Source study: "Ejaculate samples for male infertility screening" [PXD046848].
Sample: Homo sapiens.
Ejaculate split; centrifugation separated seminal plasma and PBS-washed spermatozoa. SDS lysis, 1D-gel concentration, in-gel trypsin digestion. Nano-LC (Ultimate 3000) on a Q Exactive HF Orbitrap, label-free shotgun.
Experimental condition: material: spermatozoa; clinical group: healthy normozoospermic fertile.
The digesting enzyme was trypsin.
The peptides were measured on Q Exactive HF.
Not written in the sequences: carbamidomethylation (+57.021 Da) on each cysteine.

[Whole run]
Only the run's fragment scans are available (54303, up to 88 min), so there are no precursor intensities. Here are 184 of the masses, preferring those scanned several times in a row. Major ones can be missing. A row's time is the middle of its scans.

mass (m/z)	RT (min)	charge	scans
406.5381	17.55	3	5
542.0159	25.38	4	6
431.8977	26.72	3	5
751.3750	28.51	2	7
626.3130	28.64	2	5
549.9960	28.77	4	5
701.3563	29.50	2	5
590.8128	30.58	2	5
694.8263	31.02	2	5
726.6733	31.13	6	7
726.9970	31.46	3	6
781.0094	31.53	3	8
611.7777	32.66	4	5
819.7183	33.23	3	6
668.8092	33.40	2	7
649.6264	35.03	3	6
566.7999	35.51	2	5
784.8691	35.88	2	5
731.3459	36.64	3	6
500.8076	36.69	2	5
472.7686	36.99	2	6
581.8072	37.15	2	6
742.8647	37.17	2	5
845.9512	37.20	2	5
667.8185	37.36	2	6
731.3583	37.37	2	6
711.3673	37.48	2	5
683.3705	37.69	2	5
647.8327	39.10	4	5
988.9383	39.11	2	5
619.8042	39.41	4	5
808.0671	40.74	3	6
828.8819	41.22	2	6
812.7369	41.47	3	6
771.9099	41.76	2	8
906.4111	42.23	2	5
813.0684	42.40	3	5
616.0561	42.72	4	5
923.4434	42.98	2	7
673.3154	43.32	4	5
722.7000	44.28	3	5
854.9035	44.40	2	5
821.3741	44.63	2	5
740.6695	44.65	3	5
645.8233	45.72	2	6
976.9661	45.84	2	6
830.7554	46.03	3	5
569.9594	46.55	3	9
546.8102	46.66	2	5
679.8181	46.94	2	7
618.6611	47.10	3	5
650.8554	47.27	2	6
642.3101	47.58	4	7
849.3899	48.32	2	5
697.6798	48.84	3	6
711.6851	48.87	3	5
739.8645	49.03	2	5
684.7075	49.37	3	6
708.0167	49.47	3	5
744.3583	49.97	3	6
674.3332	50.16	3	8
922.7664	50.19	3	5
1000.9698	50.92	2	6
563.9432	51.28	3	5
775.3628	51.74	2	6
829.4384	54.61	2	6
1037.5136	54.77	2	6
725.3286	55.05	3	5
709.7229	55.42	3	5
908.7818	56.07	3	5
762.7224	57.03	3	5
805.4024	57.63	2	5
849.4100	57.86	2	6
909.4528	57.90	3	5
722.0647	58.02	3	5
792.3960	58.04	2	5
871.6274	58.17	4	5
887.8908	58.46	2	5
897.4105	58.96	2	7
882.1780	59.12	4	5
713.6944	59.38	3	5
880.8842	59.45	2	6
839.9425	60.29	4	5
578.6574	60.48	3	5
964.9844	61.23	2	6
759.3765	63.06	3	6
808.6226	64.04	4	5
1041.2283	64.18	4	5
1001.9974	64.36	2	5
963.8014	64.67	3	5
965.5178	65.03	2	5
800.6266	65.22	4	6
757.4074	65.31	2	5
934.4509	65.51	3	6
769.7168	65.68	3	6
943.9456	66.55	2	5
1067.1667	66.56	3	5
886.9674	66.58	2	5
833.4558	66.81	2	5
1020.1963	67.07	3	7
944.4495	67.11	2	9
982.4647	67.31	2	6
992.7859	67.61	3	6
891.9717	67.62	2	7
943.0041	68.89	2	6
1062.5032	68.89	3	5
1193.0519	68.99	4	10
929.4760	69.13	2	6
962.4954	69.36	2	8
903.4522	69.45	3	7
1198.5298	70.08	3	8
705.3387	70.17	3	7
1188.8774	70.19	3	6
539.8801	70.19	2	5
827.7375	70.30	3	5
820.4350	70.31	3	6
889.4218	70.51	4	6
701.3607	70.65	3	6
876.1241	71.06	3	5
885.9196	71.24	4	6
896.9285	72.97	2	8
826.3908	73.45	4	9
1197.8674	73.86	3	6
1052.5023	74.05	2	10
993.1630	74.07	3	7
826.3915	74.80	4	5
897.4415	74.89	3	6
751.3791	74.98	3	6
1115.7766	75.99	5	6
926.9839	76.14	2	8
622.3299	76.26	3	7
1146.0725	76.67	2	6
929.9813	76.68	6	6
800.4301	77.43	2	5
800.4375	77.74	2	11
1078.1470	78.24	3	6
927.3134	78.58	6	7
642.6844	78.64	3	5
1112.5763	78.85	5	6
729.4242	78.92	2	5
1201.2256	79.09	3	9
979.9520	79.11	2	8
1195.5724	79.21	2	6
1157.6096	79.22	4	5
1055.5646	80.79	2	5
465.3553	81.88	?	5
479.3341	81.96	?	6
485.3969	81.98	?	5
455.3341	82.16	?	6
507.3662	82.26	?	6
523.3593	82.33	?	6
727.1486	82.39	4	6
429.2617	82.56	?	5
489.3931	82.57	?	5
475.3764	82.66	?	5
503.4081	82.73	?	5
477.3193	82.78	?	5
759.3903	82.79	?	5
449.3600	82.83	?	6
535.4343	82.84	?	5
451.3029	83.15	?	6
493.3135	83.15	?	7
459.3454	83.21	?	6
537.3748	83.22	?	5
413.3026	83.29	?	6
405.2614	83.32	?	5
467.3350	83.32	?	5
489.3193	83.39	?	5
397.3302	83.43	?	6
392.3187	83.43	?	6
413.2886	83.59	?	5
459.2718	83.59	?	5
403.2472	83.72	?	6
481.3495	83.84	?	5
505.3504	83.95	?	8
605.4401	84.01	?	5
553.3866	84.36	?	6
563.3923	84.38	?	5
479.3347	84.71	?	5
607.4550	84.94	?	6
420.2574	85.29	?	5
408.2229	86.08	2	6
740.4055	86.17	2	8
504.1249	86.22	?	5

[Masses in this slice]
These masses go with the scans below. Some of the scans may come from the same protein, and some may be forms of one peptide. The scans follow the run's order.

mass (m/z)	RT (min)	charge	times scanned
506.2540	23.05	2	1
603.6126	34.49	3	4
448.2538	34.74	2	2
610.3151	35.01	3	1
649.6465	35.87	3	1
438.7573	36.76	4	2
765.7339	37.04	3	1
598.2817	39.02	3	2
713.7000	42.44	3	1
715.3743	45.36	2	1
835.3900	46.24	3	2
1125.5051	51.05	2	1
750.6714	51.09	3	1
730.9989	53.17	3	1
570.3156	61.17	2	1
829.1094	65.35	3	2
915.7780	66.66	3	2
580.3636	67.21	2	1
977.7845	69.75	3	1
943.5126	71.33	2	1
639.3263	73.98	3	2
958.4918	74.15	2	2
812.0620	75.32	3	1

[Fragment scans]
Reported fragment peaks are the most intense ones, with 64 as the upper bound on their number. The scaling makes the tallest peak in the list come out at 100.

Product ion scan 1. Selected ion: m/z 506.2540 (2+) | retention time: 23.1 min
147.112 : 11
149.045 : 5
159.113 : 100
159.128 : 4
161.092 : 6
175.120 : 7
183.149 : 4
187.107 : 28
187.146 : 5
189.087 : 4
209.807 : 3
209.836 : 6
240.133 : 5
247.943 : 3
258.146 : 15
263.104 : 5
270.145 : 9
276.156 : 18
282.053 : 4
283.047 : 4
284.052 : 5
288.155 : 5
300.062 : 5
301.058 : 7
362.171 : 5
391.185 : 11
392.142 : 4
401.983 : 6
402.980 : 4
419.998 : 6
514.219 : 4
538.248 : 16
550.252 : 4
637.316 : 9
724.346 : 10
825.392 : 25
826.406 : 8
Identified fragments: {"y1": 147.112, "y2": 276.156, "y3": 391.185, "y4": 538.248, "y5": 637.316, "y6": 724.346, "y7": 825.392, "b2": 187.107, "b3": 288.155, "y2-18": 258.146, "b3-18": 270.145, "a2": 159.113, "int(TS-28)": 161.092, "int(TS)": 189.087, "int(FD)": 263.104, "int(VFD)": 362.171, "int(FDE)": 392.142}
Best match: SVTSVFDEK, 99%

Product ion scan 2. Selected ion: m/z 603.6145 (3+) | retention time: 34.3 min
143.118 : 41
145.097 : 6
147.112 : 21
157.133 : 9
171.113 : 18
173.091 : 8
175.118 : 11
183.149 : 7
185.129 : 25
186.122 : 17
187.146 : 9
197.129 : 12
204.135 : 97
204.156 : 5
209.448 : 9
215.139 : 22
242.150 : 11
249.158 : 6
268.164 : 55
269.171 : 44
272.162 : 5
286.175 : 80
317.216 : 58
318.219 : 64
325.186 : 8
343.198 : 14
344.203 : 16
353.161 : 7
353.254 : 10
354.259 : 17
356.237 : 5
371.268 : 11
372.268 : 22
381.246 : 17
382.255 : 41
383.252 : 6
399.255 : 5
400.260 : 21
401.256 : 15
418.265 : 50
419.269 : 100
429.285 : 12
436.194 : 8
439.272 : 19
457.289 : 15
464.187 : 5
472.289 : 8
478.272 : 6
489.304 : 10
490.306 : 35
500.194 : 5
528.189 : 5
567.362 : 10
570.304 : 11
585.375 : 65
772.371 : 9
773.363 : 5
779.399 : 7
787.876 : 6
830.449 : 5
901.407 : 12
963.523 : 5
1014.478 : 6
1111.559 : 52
Identified fragments: {"y1": 175.118, "y4": 570.304, "y6": 772.371, "y7": 901.407, "y8": 1014.478, "y9": 1111.559, "b2": 171.113, "b4-64": 325.186, "a2": 143.118}
Best match: AVM[+15.9949]ADGHPLESDTFFR, 90%

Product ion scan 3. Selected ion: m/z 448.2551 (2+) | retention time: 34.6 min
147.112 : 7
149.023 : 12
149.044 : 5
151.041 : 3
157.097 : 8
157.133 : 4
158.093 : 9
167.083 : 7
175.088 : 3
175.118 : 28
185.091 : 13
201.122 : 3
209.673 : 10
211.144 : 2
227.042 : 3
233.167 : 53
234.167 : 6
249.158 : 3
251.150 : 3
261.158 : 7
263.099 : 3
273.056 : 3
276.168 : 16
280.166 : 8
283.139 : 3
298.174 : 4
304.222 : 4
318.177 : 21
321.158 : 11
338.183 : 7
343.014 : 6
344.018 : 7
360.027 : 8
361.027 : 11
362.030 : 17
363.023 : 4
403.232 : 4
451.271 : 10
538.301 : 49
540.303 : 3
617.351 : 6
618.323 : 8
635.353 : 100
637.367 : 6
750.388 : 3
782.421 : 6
Identified fragments: {"y1": 175.118, "y2": 338.183, "y3": 451.271, "y4": 538.301, "y5": 635.353, "y5(2+)": 318.177, "y6": 782.421, "b2": 261.158, "y1-17": 158.093, "y2-17": 321.158, "y5-18": 617.351, "y5-17": 618.323, "a2": 233.167, "int(PS-28)": 157.097, "int(PS-18)": 167.083, "int(PS)": 185.091, "int(SI)": 201.122, "a2 M+1": 234.167}
Best match: IFPSIYR, 99%

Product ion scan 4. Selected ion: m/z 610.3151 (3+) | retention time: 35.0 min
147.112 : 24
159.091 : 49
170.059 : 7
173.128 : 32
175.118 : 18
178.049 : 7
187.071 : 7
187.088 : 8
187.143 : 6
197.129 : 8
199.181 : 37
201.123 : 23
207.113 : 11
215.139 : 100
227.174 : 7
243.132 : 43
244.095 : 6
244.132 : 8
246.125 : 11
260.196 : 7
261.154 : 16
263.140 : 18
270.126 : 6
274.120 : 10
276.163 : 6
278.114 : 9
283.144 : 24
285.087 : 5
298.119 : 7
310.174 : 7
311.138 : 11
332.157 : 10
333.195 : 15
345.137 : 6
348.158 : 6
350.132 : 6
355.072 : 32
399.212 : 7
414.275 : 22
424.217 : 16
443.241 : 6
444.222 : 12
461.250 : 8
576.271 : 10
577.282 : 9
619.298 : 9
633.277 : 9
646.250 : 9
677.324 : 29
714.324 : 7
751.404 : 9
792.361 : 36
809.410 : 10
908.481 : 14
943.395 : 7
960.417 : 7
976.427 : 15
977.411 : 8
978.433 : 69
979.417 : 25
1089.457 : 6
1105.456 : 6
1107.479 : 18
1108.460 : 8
Identified fragments: none made
Best match: no peptide assigned

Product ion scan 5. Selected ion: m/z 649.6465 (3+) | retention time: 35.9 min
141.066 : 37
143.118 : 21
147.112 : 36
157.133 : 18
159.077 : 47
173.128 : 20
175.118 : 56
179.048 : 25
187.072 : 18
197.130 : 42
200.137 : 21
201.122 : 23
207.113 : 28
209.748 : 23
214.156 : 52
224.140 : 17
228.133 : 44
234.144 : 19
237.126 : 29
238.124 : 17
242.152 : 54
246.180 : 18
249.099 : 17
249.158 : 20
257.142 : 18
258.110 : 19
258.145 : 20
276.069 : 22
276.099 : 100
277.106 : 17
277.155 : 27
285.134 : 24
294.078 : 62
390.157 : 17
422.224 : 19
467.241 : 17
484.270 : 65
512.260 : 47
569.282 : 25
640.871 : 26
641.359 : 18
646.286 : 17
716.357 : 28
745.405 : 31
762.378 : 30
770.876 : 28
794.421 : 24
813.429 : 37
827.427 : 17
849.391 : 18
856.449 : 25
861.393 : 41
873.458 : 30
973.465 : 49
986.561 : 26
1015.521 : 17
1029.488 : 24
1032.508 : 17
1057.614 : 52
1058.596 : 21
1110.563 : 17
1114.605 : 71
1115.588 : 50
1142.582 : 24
Identified fragments: {"y2": 294.078, "y7": 861.393, "b2": 228.133, "b4": 512.260, "b8": 973.465, "b13(2+)": 770.876, "b14(2+)": 827.427, "y2-18": 276.069, "b13-17(2+)": 762.378, "a2": 200.137}
Best match: LNFHPSYNINRPSICD, 90%

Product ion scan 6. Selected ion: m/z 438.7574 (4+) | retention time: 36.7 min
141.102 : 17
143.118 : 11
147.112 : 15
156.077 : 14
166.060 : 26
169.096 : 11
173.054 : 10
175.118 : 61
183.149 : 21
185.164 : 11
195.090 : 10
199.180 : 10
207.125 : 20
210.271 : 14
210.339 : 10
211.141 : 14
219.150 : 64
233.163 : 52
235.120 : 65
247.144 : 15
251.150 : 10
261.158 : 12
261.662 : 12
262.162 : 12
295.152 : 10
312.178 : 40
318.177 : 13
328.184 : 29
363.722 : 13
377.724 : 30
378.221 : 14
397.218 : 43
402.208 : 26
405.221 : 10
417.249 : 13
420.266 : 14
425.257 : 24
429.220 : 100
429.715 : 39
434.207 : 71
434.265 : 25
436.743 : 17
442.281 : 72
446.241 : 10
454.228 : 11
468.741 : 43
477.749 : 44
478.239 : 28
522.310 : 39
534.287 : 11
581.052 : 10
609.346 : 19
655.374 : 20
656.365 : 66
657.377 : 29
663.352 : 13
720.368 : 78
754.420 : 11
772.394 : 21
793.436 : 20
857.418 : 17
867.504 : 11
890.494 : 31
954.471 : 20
Identified fragments: {"y1": 175.118, "y2": 312.178, "y3": 425.257, "y4": 522.310, "y4(2+)": 261.662, "y5": 609.346, "b2": 169.096, "b6": 655.374, "b6(2+)": 328.184, "b7(2+)": 377.724, "b8": 867.504, "b8(2+)": 434.265, "y2-17": 295.152, "a2": 141.102}
Best match: PALHVHVILYSPIHR, 99%

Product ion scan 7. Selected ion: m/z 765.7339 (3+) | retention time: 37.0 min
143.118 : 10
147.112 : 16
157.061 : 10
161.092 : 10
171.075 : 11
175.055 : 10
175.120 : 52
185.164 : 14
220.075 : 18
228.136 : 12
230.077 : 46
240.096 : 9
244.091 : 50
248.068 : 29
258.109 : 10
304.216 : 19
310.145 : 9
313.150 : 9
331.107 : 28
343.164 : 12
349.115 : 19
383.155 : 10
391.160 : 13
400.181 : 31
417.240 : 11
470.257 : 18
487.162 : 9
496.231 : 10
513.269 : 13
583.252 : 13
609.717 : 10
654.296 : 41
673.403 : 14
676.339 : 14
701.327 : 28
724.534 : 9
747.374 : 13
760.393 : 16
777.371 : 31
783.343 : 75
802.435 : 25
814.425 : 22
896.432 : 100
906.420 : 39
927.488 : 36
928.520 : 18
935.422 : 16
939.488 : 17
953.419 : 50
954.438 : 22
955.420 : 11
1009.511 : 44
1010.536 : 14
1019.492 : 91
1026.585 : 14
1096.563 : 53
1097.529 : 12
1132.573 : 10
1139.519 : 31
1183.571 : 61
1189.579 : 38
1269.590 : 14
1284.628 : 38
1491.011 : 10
Identified fragments: {"y1": 175.120, "y6": 673.403, "y7": 802.435, "y8": 939.488, "y8(2+)": 470.257, "b5": 701.327, "b6": 814.425, "b7": 927.488, "b8": 1026.585, "b12(2+)": 747.374, "y12-17(2+)": 676.339, "b9-17": 1096.563}
Best match: RQTWEILVSNEHETQAVVR, 90%
Probable co-eluting peptide: CSTSSLLEACTFR, charge 2, m/z 766.35; its peaks: b2 248.068, b3 349.115, y6 783.343, y7 896.432, y8 1009.511, y10 1183.571, y11 1284.628

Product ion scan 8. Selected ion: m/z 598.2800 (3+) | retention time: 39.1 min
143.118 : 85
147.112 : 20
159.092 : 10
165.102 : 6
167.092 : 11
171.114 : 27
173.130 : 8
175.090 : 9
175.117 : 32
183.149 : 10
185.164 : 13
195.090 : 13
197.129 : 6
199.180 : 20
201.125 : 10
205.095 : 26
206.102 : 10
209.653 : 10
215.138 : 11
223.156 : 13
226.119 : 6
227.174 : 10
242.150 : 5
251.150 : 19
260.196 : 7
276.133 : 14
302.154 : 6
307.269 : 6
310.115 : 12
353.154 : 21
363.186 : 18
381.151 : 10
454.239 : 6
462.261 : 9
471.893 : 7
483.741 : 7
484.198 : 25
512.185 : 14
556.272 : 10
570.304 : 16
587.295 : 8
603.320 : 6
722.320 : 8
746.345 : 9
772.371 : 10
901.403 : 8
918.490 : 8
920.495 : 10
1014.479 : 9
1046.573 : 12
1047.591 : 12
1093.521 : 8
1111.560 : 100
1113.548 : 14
Compared with scan 2, the neutral mass is about 16.00 Da lighter. Shared peaks include that scan's b2, y1, y4, y6, y7, y8 and y9.
Identified fragments: {"y1": 175.117, "y4": 570.304, "y6": 772.371, "y7": 901.403, "y8": 1014.479, "y9": 1111.560, "y9(2+)": 556.272, "y13(2+)": 746.345, "b2": 171.114, "b3": 302.154, "y9-18": 1093.521, "a2": 143.118, "int(DGH)": 310.115, "int(ADGH)": 381.151}
Best match: AVMADGHPLESDTFFR, 99%

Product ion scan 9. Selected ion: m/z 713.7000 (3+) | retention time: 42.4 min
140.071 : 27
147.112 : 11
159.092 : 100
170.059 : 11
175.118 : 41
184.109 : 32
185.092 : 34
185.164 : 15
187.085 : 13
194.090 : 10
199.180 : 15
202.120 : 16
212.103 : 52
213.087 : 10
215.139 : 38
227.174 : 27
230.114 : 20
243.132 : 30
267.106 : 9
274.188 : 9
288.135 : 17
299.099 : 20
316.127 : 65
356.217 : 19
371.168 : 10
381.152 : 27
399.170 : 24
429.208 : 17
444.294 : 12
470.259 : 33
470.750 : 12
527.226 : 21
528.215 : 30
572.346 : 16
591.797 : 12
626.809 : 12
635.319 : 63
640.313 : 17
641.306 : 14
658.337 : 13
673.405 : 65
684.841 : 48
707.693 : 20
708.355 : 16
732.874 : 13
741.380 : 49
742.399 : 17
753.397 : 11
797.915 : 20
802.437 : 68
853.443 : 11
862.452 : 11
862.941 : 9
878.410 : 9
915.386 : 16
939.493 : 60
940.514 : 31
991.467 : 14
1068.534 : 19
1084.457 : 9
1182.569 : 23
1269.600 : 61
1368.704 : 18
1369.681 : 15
Against scan 7, the neutral mass is about 156.10 Da lighter. The peaks in common include scan 7's y1, y6, y7, y8 and y8(2+).
Identified fragments: {"y1": 175.118, "y2": 274.188, "y4": 444.294, "y5": 572.346, "y6": 673.405, "y7": 802.437, "y8": 939.493, "y8(2+)": 470.259, "y9": 1068.534, "y10": 1182.569, "y10(2+)": 591.797, "y11": 1269.600, "y11(2+)": 635.319, "y12": 1368.704, "y12(2+)": 684.841, "y13(2+)": 741.380, "y15(2+)": 862.452, "b2": 230.114, "y11-17(2+)": 626.809, "y13-17(2+)": 732.874, "b2-18": 212.103, "b2-17": 213.087, "b3-17": 399.170, "b4-18": 527.226, "b4-17": 528.215, "b5-18": 640.313, "b6-18": 753.397, "b7-17": 853.443, "a2": 202.120, "prec-18(3+)": 707.693, "int(IL-28)": 199.180, "int(EI-28)": 215.139, "int(IL)": 227.174, "int(EI)": 243.132, "int(EH)": 267.106, "int(TW)": 288.135, "int(WE)": 316.127, "int(EIL)": 356.217, "int(NEH)": 381.152, "imm W": 159.092}
Best match: QTWEILVSNEHETQAVVR, 99%

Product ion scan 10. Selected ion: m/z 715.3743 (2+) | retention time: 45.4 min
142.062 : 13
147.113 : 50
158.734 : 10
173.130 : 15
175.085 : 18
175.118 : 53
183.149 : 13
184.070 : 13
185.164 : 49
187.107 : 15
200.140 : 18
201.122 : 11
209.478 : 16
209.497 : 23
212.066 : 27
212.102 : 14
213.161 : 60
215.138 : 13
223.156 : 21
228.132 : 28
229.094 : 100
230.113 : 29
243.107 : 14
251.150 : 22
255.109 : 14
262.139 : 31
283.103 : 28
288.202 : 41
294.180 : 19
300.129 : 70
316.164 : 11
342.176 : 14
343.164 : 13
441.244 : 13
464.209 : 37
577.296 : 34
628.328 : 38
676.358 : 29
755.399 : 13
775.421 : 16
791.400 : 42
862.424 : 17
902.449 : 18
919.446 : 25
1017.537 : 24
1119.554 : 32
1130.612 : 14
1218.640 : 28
Identified fragments: {"y1": 147.113, "y2": 262.139, "y3": 464.209, "y4": 577.296, "y5": 676.358, "y6": 775.421, "y8": 1017.537, "y9": 1130.612, "b2": 229.094, "b3": 300.129, "b2-17": 212.066, "b3-17": 283.103, "int(NQV)": 342.176, "int(NQVV)": 441.244}
Best match: NNALNQVVLW[+15.9949]DK, 90%

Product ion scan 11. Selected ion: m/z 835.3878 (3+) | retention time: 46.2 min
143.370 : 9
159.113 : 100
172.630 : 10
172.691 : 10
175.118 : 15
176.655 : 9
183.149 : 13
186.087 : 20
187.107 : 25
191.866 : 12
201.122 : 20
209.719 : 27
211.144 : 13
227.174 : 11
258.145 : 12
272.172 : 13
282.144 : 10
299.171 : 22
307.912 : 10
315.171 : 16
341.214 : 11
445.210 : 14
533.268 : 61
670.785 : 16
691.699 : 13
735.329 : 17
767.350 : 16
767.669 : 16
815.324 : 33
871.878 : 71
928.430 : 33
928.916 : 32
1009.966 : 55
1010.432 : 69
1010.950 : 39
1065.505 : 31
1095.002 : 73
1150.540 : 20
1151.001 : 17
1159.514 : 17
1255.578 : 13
Identified fragments: {"y1": 175.118, "y2": 272.172, "y9": 1065.505, "y9(2+)": 533.268, "y11(2+)": 670.785, "y12(2+)": 735.329, "y13(2+)": 815.324, "y14(2+)": 871.878, "y15(2+)": 928.430, "y16(2+)": 1009.966, "y18(2+)": 1095.002, "b2": 187.107, "b3": 315.171, "a2": 159.113, "int(QG)": 186.087, "int(TV)": 201.122, "int(LL)": 227.174, "int(GTV)": 258.145, "int(QGL)": 299.171}
Best match: SVQGLYLLCECDGTVCYGRPR selected as M+1, 95%

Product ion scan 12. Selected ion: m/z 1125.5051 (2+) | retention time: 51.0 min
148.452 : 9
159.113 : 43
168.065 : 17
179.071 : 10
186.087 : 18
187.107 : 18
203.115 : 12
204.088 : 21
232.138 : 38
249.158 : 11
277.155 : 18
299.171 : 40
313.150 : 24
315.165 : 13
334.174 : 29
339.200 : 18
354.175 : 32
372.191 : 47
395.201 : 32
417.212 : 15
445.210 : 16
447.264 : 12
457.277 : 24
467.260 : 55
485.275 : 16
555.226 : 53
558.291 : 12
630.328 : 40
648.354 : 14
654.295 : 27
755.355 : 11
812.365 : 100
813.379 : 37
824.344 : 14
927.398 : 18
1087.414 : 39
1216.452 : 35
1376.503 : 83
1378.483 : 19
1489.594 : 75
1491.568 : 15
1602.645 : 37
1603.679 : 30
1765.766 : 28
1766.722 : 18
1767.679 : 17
Identified fragments: {"y2": 232.138, "y3": 395.201, "y4": 555.226, "y5": 654.295, "y6": 755.355, "y7": 812.365, "y8": 927.398, "y9": 1087.414, "y10": 1216.452, "y11": 1376.503, "y12": 1489.594, "y13": 1602.645, "y14": 1765.766, "b2": 187.107, "b3": 315.165, "b4": 372.191, "b5": 485.275, "b4-18": 354.175, "b5-18": 467.260, "b6-18": 630.328, "a2": 159.113, "a5": 457.277, "int(QG)": 186.087, "int(LY-28)": 249.158, "int(LY)": 277.155, "int(QGL)": 299.171, "int(GLY)": 334.174}
Best match: SVQGLYLLCECDGTVCYGR, 99%

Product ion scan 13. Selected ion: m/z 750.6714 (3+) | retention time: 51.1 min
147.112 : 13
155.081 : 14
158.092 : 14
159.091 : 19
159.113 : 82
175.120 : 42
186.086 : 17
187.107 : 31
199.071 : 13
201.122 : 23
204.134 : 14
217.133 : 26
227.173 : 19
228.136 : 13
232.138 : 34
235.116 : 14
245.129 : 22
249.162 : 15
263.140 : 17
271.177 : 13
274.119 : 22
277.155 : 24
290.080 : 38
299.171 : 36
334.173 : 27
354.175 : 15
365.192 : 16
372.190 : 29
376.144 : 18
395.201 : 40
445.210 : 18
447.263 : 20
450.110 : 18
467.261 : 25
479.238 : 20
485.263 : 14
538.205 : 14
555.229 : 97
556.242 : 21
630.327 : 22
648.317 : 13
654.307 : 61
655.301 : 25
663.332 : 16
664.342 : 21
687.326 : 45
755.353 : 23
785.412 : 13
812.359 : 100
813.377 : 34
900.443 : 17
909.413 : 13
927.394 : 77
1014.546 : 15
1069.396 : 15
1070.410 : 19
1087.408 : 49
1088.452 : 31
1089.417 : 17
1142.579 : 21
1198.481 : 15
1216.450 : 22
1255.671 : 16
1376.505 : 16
Same neutral mass as scan 12, at another charge and at about the same time. Recurring here: scan 12's y4, y5, y6, y7, y8, y9, y10 and y11.
Identified fragments: {"y1": 175.120, "y2": 232.138, "y3": 395.201, "y4": 555.229, "y5": 654.307, "y6": 755.353, "y7": 812.359, "y8": 927.394, "y9": 1087.408, "y10": 1216.450, "y11": 1376.505, "b2": 187.107, "b4": 372.190, "b5": 485.263, "y1-17": 158.092, "y4-17": 538.205, "y9-18": 1069.396, "y9-17": 1070.410, "y10-18": 1198.481, "b4-18": 354.175, "b5-18": 467.261, "b6-18": 630.327, "a2": 159.113, "int(QG)": 186.086, "int(TV)": 201.122, "int(LL)": 227.173, "int(LC)": 274.119, "int(LY)": 277.155, "int(CE)": 290.080, "int(QGL)": 299.171, "int(GLY)": 334.173, "int(CEC)": 450.110}
Best match: SVQGLYLLCECDGTVCYGR, 99%

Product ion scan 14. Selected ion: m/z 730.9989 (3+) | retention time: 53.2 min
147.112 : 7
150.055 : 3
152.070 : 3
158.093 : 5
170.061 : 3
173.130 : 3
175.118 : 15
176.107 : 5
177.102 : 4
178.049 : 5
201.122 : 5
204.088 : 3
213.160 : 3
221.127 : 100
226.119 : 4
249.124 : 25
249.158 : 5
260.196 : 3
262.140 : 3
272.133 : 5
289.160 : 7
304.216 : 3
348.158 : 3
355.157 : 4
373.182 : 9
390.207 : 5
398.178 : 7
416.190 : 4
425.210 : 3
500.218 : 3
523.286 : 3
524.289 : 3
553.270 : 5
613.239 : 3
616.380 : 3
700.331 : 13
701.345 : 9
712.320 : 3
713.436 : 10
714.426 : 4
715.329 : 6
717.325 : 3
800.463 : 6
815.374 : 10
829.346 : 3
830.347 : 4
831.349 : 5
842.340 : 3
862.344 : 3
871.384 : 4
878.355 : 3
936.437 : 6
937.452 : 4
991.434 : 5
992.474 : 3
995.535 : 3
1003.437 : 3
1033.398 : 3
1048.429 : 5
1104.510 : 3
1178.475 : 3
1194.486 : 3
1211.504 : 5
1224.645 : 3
Identified fragments: {"y1": 175.118, "y5": 616.380, "y6": 713.436, "y7": 800.463, "b3": 348.158, "y1-17": 158.093}
Best match: M[+15.9949]SLFQFECDSESPTVQLR selected as M+1, 65%; alternatively another sequence or form, 35%

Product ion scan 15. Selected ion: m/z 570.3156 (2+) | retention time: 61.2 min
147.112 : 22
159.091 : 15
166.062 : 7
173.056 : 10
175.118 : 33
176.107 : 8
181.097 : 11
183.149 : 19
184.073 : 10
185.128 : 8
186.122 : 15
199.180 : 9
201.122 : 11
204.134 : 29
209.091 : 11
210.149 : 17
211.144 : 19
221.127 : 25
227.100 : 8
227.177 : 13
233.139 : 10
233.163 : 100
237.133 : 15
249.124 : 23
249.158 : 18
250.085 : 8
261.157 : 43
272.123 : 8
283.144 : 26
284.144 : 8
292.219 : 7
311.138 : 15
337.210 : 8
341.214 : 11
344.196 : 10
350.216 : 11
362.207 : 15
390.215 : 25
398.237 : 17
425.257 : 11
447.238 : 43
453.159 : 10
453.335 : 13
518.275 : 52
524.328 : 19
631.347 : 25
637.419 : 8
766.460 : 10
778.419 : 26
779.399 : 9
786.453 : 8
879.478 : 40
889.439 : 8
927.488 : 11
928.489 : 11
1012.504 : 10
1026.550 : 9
Identified fragments: {"y1": 147.112, "y2": 204.134, "y3": 390.215, "y4": 447.238, "y5": 518.275, "y6": 631.347, "y7": 778.419, "y8": 879.478, "y9": 1026.550, "b2": 261.157, "b3": 362.207, "y2-18": 186.122, "b3-18": 344.196, "a2": 233.163, "int(IA)": 185.128, "int(FT-28)": 221.127, "int(FT)": 249.124, "imm W": 159.091}
Best match: IFTFIAGWGK, 99%

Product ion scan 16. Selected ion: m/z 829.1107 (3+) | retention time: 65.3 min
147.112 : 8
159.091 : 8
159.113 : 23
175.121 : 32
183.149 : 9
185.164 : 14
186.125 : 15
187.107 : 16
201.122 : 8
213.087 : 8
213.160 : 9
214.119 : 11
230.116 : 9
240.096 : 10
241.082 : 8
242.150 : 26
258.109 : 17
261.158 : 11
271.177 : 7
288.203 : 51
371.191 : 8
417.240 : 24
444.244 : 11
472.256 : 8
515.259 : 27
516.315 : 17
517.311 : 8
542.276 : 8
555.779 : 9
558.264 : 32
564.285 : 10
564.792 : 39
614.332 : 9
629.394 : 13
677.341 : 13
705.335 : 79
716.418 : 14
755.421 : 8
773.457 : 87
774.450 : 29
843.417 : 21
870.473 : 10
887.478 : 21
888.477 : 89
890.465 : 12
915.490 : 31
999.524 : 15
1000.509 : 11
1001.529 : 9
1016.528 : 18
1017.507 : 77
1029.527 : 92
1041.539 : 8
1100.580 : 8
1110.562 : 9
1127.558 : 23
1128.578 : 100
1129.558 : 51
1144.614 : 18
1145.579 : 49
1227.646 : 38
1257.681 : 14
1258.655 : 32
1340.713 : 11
Identified fragments: {"y1": 175.121, "y2": 288.203, "y3": 417.240, "y4": 516.315, "y5": 629.394, "y6": 716.418, "y7": 773.457, "y8": 888.477, "y9": 1017.507, "y10": 1145.579, "y11": 1258.655, "b2": 187.107, "b5": 558.264, "b6": 705.335, "b8": 915.490, "b9": 1029.527, "b9(2+)": 515.259, "b10": 1128.578, "b10(2+)": 564.792, "b11": 1227.646, "b11(2+)": 614.332, "b12": 1340.713, "y2-17": 271.177, "y8-18": 870.473, "y9-18": 999.524, "y9-17": 1000.509, "y10-18": 1127.558, "y10-18(2+)": 564.285, "b10-18": 1110.562, "a2": 159.113, "a6": 677.341, "a8": 887.478, "a10": 1100.580, "int(VI-28)": 185.164, "int(NV-28)": 186.125, "int(SL)": 201.122, "int(VI)": 213.160, "int(NV)": 214.119, "int(QE-18)": 240.096, "int(IQ)": 242.150, "int(QE)": 258.109, "int(IQE)": 371.191, "int(FPIN)": 472.256}
Best match: SVYAHFPINVVIQEN[+0.9840]GSLVEIR, 98%

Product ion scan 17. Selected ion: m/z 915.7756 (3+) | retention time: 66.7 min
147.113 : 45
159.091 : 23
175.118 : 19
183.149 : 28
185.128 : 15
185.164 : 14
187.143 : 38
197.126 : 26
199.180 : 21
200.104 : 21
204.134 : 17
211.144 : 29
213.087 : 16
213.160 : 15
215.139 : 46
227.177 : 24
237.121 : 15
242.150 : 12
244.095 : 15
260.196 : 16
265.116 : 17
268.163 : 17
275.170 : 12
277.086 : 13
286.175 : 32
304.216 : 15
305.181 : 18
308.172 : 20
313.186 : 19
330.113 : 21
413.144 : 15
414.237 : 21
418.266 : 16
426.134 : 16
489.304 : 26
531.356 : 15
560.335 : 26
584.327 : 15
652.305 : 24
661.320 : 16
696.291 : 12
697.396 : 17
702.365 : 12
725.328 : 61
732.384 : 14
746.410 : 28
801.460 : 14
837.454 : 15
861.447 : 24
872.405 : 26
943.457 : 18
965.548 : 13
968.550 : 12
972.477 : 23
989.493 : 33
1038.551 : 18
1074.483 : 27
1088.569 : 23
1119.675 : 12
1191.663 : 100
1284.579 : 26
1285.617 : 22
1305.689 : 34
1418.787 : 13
Identified fragments: {"y1": 147.113, "y2": 260.196, "y4": 489.304, "y5": 560.335, "y6": 746.410, "y7": 861.447, "y8": 989.493, "y9": 1088.569, "b2": 227.177, "b5": 652.305, "y8-17": 972.477, "y12-17(2+)": 702.365, "a2": 199.180, "int(M[+15.9949]YD)": 426.134, "imm W": 159.091}
Best match: ILM[+15.9949]YDITNEESFNAVQDWATQIK, 90%

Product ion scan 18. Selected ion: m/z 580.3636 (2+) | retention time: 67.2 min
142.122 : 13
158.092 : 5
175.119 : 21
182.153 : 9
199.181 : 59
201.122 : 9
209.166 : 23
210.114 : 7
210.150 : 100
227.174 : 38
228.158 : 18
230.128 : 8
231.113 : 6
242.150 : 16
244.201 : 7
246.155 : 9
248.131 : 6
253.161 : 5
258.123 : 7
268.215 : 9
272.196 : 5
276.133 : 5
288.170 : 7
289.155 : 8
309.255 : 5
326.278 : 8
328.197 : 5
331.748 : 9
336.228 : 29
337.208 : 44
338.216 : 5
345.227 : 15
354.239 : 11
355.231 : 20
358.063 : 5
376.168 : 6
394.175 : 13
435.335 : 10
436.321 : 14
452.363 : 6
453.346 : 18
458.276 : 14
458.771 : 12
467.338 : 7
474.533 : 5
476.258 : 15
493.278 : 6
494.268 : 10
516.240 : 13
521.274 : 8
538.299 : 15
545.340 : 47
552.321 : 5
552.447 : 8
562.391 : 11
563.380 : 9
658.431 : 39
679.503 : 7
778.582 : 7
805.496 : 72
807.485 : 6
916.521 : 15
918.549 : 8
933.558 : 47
Identified fragments: {"y1": 175.119, "y2": 246.155, "y3": 345.227, "y5": 545.340, "y6": 658.431, "y7": 805.496, "y8": 933.558, "b2": 227.174, "b3": 355.231, "y1-17": 158.092, "y3-17": 328.197, "y8-17": 916.521, "y8-18(2+)": 458.276, "y8-17(2+)": 458.771, "b2-18": 209.166, "a2": 199.181, "int(LS)": 201.122, "int(LQ)": 242.150, "int(QF)": 276.133}
Best match: LLQFLSIVAR, 99%

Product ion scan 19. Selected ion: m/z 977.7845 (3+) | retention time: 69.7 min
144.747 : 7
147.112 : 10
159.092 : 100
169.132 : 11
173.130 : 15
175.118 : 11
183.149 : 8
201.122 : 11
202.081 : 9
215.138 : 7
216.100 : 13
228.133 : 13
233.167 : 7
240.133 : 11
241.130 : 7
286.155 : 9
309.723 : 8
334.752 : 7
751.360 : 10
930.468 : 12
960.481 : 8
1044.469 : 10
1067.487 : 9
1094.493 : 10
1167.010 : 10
Identified fragments: none made
Best match: no peptide assigned

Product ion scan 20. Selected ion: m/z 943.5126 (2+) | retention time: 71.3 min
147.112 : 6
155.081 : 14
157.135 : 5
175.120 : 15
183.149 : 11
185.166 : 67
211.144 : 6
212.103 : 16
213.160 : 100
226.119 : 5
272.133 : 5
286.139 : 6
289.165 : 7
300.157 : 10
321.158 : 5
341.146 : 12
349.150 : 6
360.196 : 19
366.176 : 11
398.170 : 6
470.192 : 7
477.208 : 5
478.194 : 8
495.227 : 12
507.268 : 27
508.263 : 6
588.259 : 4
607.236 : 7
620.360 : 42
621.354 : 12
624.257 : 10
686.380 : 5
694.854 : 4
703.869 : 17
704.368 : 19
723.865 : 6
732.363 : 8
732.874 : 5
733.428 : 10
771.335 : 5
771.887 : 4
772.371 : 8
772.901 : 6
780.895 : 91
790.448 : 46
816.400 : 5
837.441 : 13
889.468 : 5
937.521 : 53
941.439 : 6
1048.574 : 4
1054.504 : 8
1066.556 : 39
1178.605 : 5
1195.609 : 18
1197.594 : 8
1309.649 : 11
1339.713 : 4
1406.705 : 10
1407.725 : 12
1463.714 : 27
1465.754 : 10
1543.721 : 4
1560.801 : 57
Identified fragments: {"y1": 175.120, "y2": 289.165, "y3": 360.196, "y4": 507.268, "y5": 620.360, "y6": 733.428, "y7": 790.448, "y8": 937.521, "y9": 1066.556, "y10": 1195.609, "y11": 1309.649, "y12": 1406.705, "y12(2+)": 703.869, "y13": 1463.714, "y13(2+)": 732.363, "y14": 1560.801, "y14(2+)": 780.895, "y15(2+)": 837.441, "b2": 213.160, "y2-17": 272.133, "y9-18": 1048.574, "y10-17": 1178.605, "y12-18(2+)": 694.854, "y13-17(2+)": 723.865, "y14-18(2+)": 771.887, "y14-17(2+)": 772.371, "a2": 185.166, "int(PG)": 155.081, "int(LP-28)": 183.149, "int(LP)": 211.144, "int(PN)": 212.103, "int(PNE)": 341.146, "int(PGPN)": 366.176, "int(GPNE)": 398.170, "y12(2+) M+1": 704.368}
Best match: VILPGPNEEFGILFANR, 99%

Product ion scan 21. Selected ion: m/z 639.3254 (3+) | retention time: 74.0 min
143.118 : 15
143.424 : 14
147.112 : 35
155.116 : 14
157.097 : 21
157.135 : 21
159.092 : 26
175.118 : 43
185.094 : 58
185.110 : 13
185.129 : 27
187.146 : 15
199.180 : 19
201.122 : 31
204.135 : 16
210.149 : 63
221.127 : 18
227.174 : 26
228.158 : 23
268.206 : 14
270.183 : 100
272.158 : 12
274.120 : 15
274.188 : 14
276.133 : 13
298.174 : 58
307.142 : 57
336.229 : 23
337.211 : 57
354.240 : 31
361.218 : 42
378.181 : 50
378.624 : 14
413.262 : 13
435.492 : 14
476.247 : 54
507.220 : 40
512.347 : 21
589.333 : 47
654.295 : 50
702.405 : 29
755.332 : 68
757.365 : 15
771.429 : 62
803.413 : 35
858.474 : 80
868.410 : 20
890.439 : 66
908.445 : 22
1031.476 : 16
Identified fragments: {"y1": 147.112, "y2": 307.142, "y3": 378.181, "y4": 507.220, "y5": 654.295, "y6": 755.332, "y7": 868.410, "y8": 1031.476, "b2": 157.097, "b3": 270.183, "imm W": 159.092}
Best match: VGLISWAGTYLTFEACK, 99%

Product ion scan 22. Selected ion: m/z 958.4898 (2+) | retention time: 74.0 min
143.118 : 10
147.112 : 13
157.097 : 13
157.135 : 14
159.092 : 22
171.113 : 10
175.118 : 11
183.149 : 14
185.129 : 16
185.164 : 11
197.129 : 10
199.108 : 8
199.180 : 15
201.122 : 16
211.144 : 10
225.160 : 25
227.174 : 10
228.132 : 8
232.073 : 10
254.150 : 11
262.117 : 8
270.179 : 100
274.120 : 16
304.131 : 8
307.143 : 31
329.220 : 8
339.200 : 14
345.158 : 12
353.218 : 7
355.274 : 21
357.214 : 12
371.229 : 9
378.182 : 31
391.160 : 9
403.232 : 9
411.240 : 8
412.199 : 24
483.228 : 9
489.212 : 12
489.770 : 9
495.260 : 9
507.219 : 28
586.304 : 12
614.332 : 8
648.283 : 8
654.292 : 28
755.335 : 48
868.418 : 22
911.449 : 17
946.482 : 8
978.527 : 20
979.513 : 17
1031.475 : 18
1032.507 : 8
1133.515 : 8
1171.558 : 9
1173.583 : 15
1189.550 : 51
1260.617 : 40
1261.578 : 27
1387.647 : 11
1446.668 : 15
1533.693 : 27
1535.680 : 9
The same neutral mass as scan 21, in a different charge state and at about the same time. Shared peaks include that scan's y1, y2, y3, y4, y5, y6, y7 and y8.
Identified fragments: {"y1": 147.112, "y2": 307.143, "y3": 378.182, "y4": 507.219, "y5": 654.292, "y6": 755.335, "y7": 868.418, "y8": 1031.475, "y10": 1189.550, "y12": 1446.668, "y13": 1533.693, "b2": 157.097, "b3": 270.179, "y4-18": 489.212, "int(GL-28)": 143.118, "int(GL)": 171.113, "int(LI-28)": 199.180, "int(IS)": 201.122, "int(LI)": 227.174, "int(AC)": 232.073, "int(SW)": 274.120, "int(GLIS)": 371.229, "imm W": 159.092}
Best match: VGLISWAGTYLTFEACK, 99%

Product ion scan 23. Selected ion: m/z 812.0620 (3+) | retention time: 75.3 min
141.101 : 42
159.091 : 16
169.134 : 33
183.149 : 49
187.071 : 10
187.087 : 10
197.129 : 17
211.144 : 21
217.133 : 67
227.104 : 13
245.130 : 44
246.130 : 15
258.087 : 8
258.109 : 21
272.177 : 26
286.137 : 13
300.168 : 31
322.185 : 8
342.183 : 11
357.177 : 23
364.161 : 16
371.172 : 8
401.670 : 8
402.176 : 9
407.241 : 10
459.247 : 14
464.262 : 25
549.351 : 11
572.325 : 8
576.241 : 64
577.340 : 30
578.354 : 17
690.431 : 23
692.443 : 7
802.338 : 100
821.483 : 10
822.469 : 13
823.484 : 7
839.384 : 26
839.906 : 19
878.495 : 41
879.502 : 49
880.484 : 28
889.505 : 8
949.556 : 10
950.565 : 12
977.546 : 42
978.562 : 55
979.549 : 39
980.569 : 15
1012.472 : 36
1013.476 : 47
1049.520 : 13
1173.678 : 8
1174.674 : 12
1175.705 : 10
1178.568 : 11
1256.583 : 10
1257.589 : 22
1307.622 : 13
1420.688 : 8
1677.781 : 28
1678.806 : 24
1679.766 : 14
Identified fragments: {"y2": 322.185, "y3": 459.247, "y4": 572.325, "y7": 889.505, "y8": 1049.520, "y9": 1178.568, "y10": 1307.622, "y11": 1420.688, "y13": 1677.781, "y13(2+)": 839.384, "b2": 300.168, "b9": 1012.472, "a2": 272.177, "imm W": 159.091, "b9 M+1": 1013.476}
Best match: IWVDAAVPCLEECGFLLHFR selected as M+2, 90%

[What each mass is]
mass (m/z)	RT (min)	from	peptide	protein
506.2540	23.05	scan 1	SVTSVFDEK	ELSPBP1
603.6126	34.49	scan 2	AVM[+15.9949]ADGHPLESDTFFR	FSCN3
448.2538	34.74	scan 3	IFPSIYR	ELSPBP1
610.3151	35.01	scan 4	unknown	-
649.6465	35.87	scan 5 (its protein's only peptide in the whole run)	LNFHPSYNINRPSICD	PIERCE1 (rests on one peptide)
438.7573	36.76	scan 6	PALHVHVILYSPIHR	FSCN3
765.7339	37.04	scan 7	RQTWEILVSNEHETQAVVR	FSCN3
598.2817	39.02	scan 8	AVMADGHPLESDTFFR	FSCN3
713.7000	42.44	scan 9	QTWEILVSNEHETQAVVR	FSCN3
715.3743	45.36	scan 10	NNALNQVVLW[+15.9949]DK	SPCS3
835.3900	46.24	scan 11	SVQGLYLLCECDGTVCYGRPR selected as M+1	FSCN3
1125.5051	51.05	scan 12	SVQGLYLLCECDGTVCYGR	FSCN3
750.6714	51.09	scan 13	SVQGLYLLCECDGTVCYGR	FSCN3
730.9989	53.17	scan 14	M[+15.9949]SLFQFECDSESPTVQLR selected as M+1 (uncertain)	FSCN3, if the peptide is right
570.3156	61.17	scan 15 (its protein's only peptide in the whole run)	IFTFIAGWGK	AQP7B (or a close relative) (rests on one peptide)
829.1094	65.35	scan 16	SVYAHFPINVVIQEN[+0.9840]GSLVEIR	RPL9
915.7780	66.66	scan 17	ILM[+15.9949]YDITNEESFNAVQDWATQIK	RAB3B
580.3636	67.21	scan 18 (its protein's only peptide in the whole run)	LLQFLSIVAR	ARHGAP6 (rests on one peptide)
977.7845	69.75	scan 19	unknown	-
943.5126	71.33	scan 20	VILPGPNEEFGILFANR	FSCN3
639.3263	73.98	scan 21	VGLISWAGTYLTFEACK	FSCN3
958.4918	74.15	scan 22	VGLISWAGTYLTFEACK	FSCN3
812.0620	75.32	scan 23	IWVDAAVPCLEECGFLLHFR selected as M+2	FSCN3

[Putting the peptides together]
- Scans 1 and 3: 2 peptides of Epididymal sperm-binding protein 1 (ELSPBP1, Q96BH3). These scans cover residues 101-109 and 130-136 of its 223 residues.
- Scans 2, 6, 7, 8, 9, 11, 12, 13, 20, 21, 22 and 23: 9 peptides of Fascin-3 (FSCN3, Q9NQT6). These scans cover residues 18-34, 47-65, 68-88, 140-154, 166-185, 325-340 and 370-386 of its 498 residues. Scan 14 may belong here too.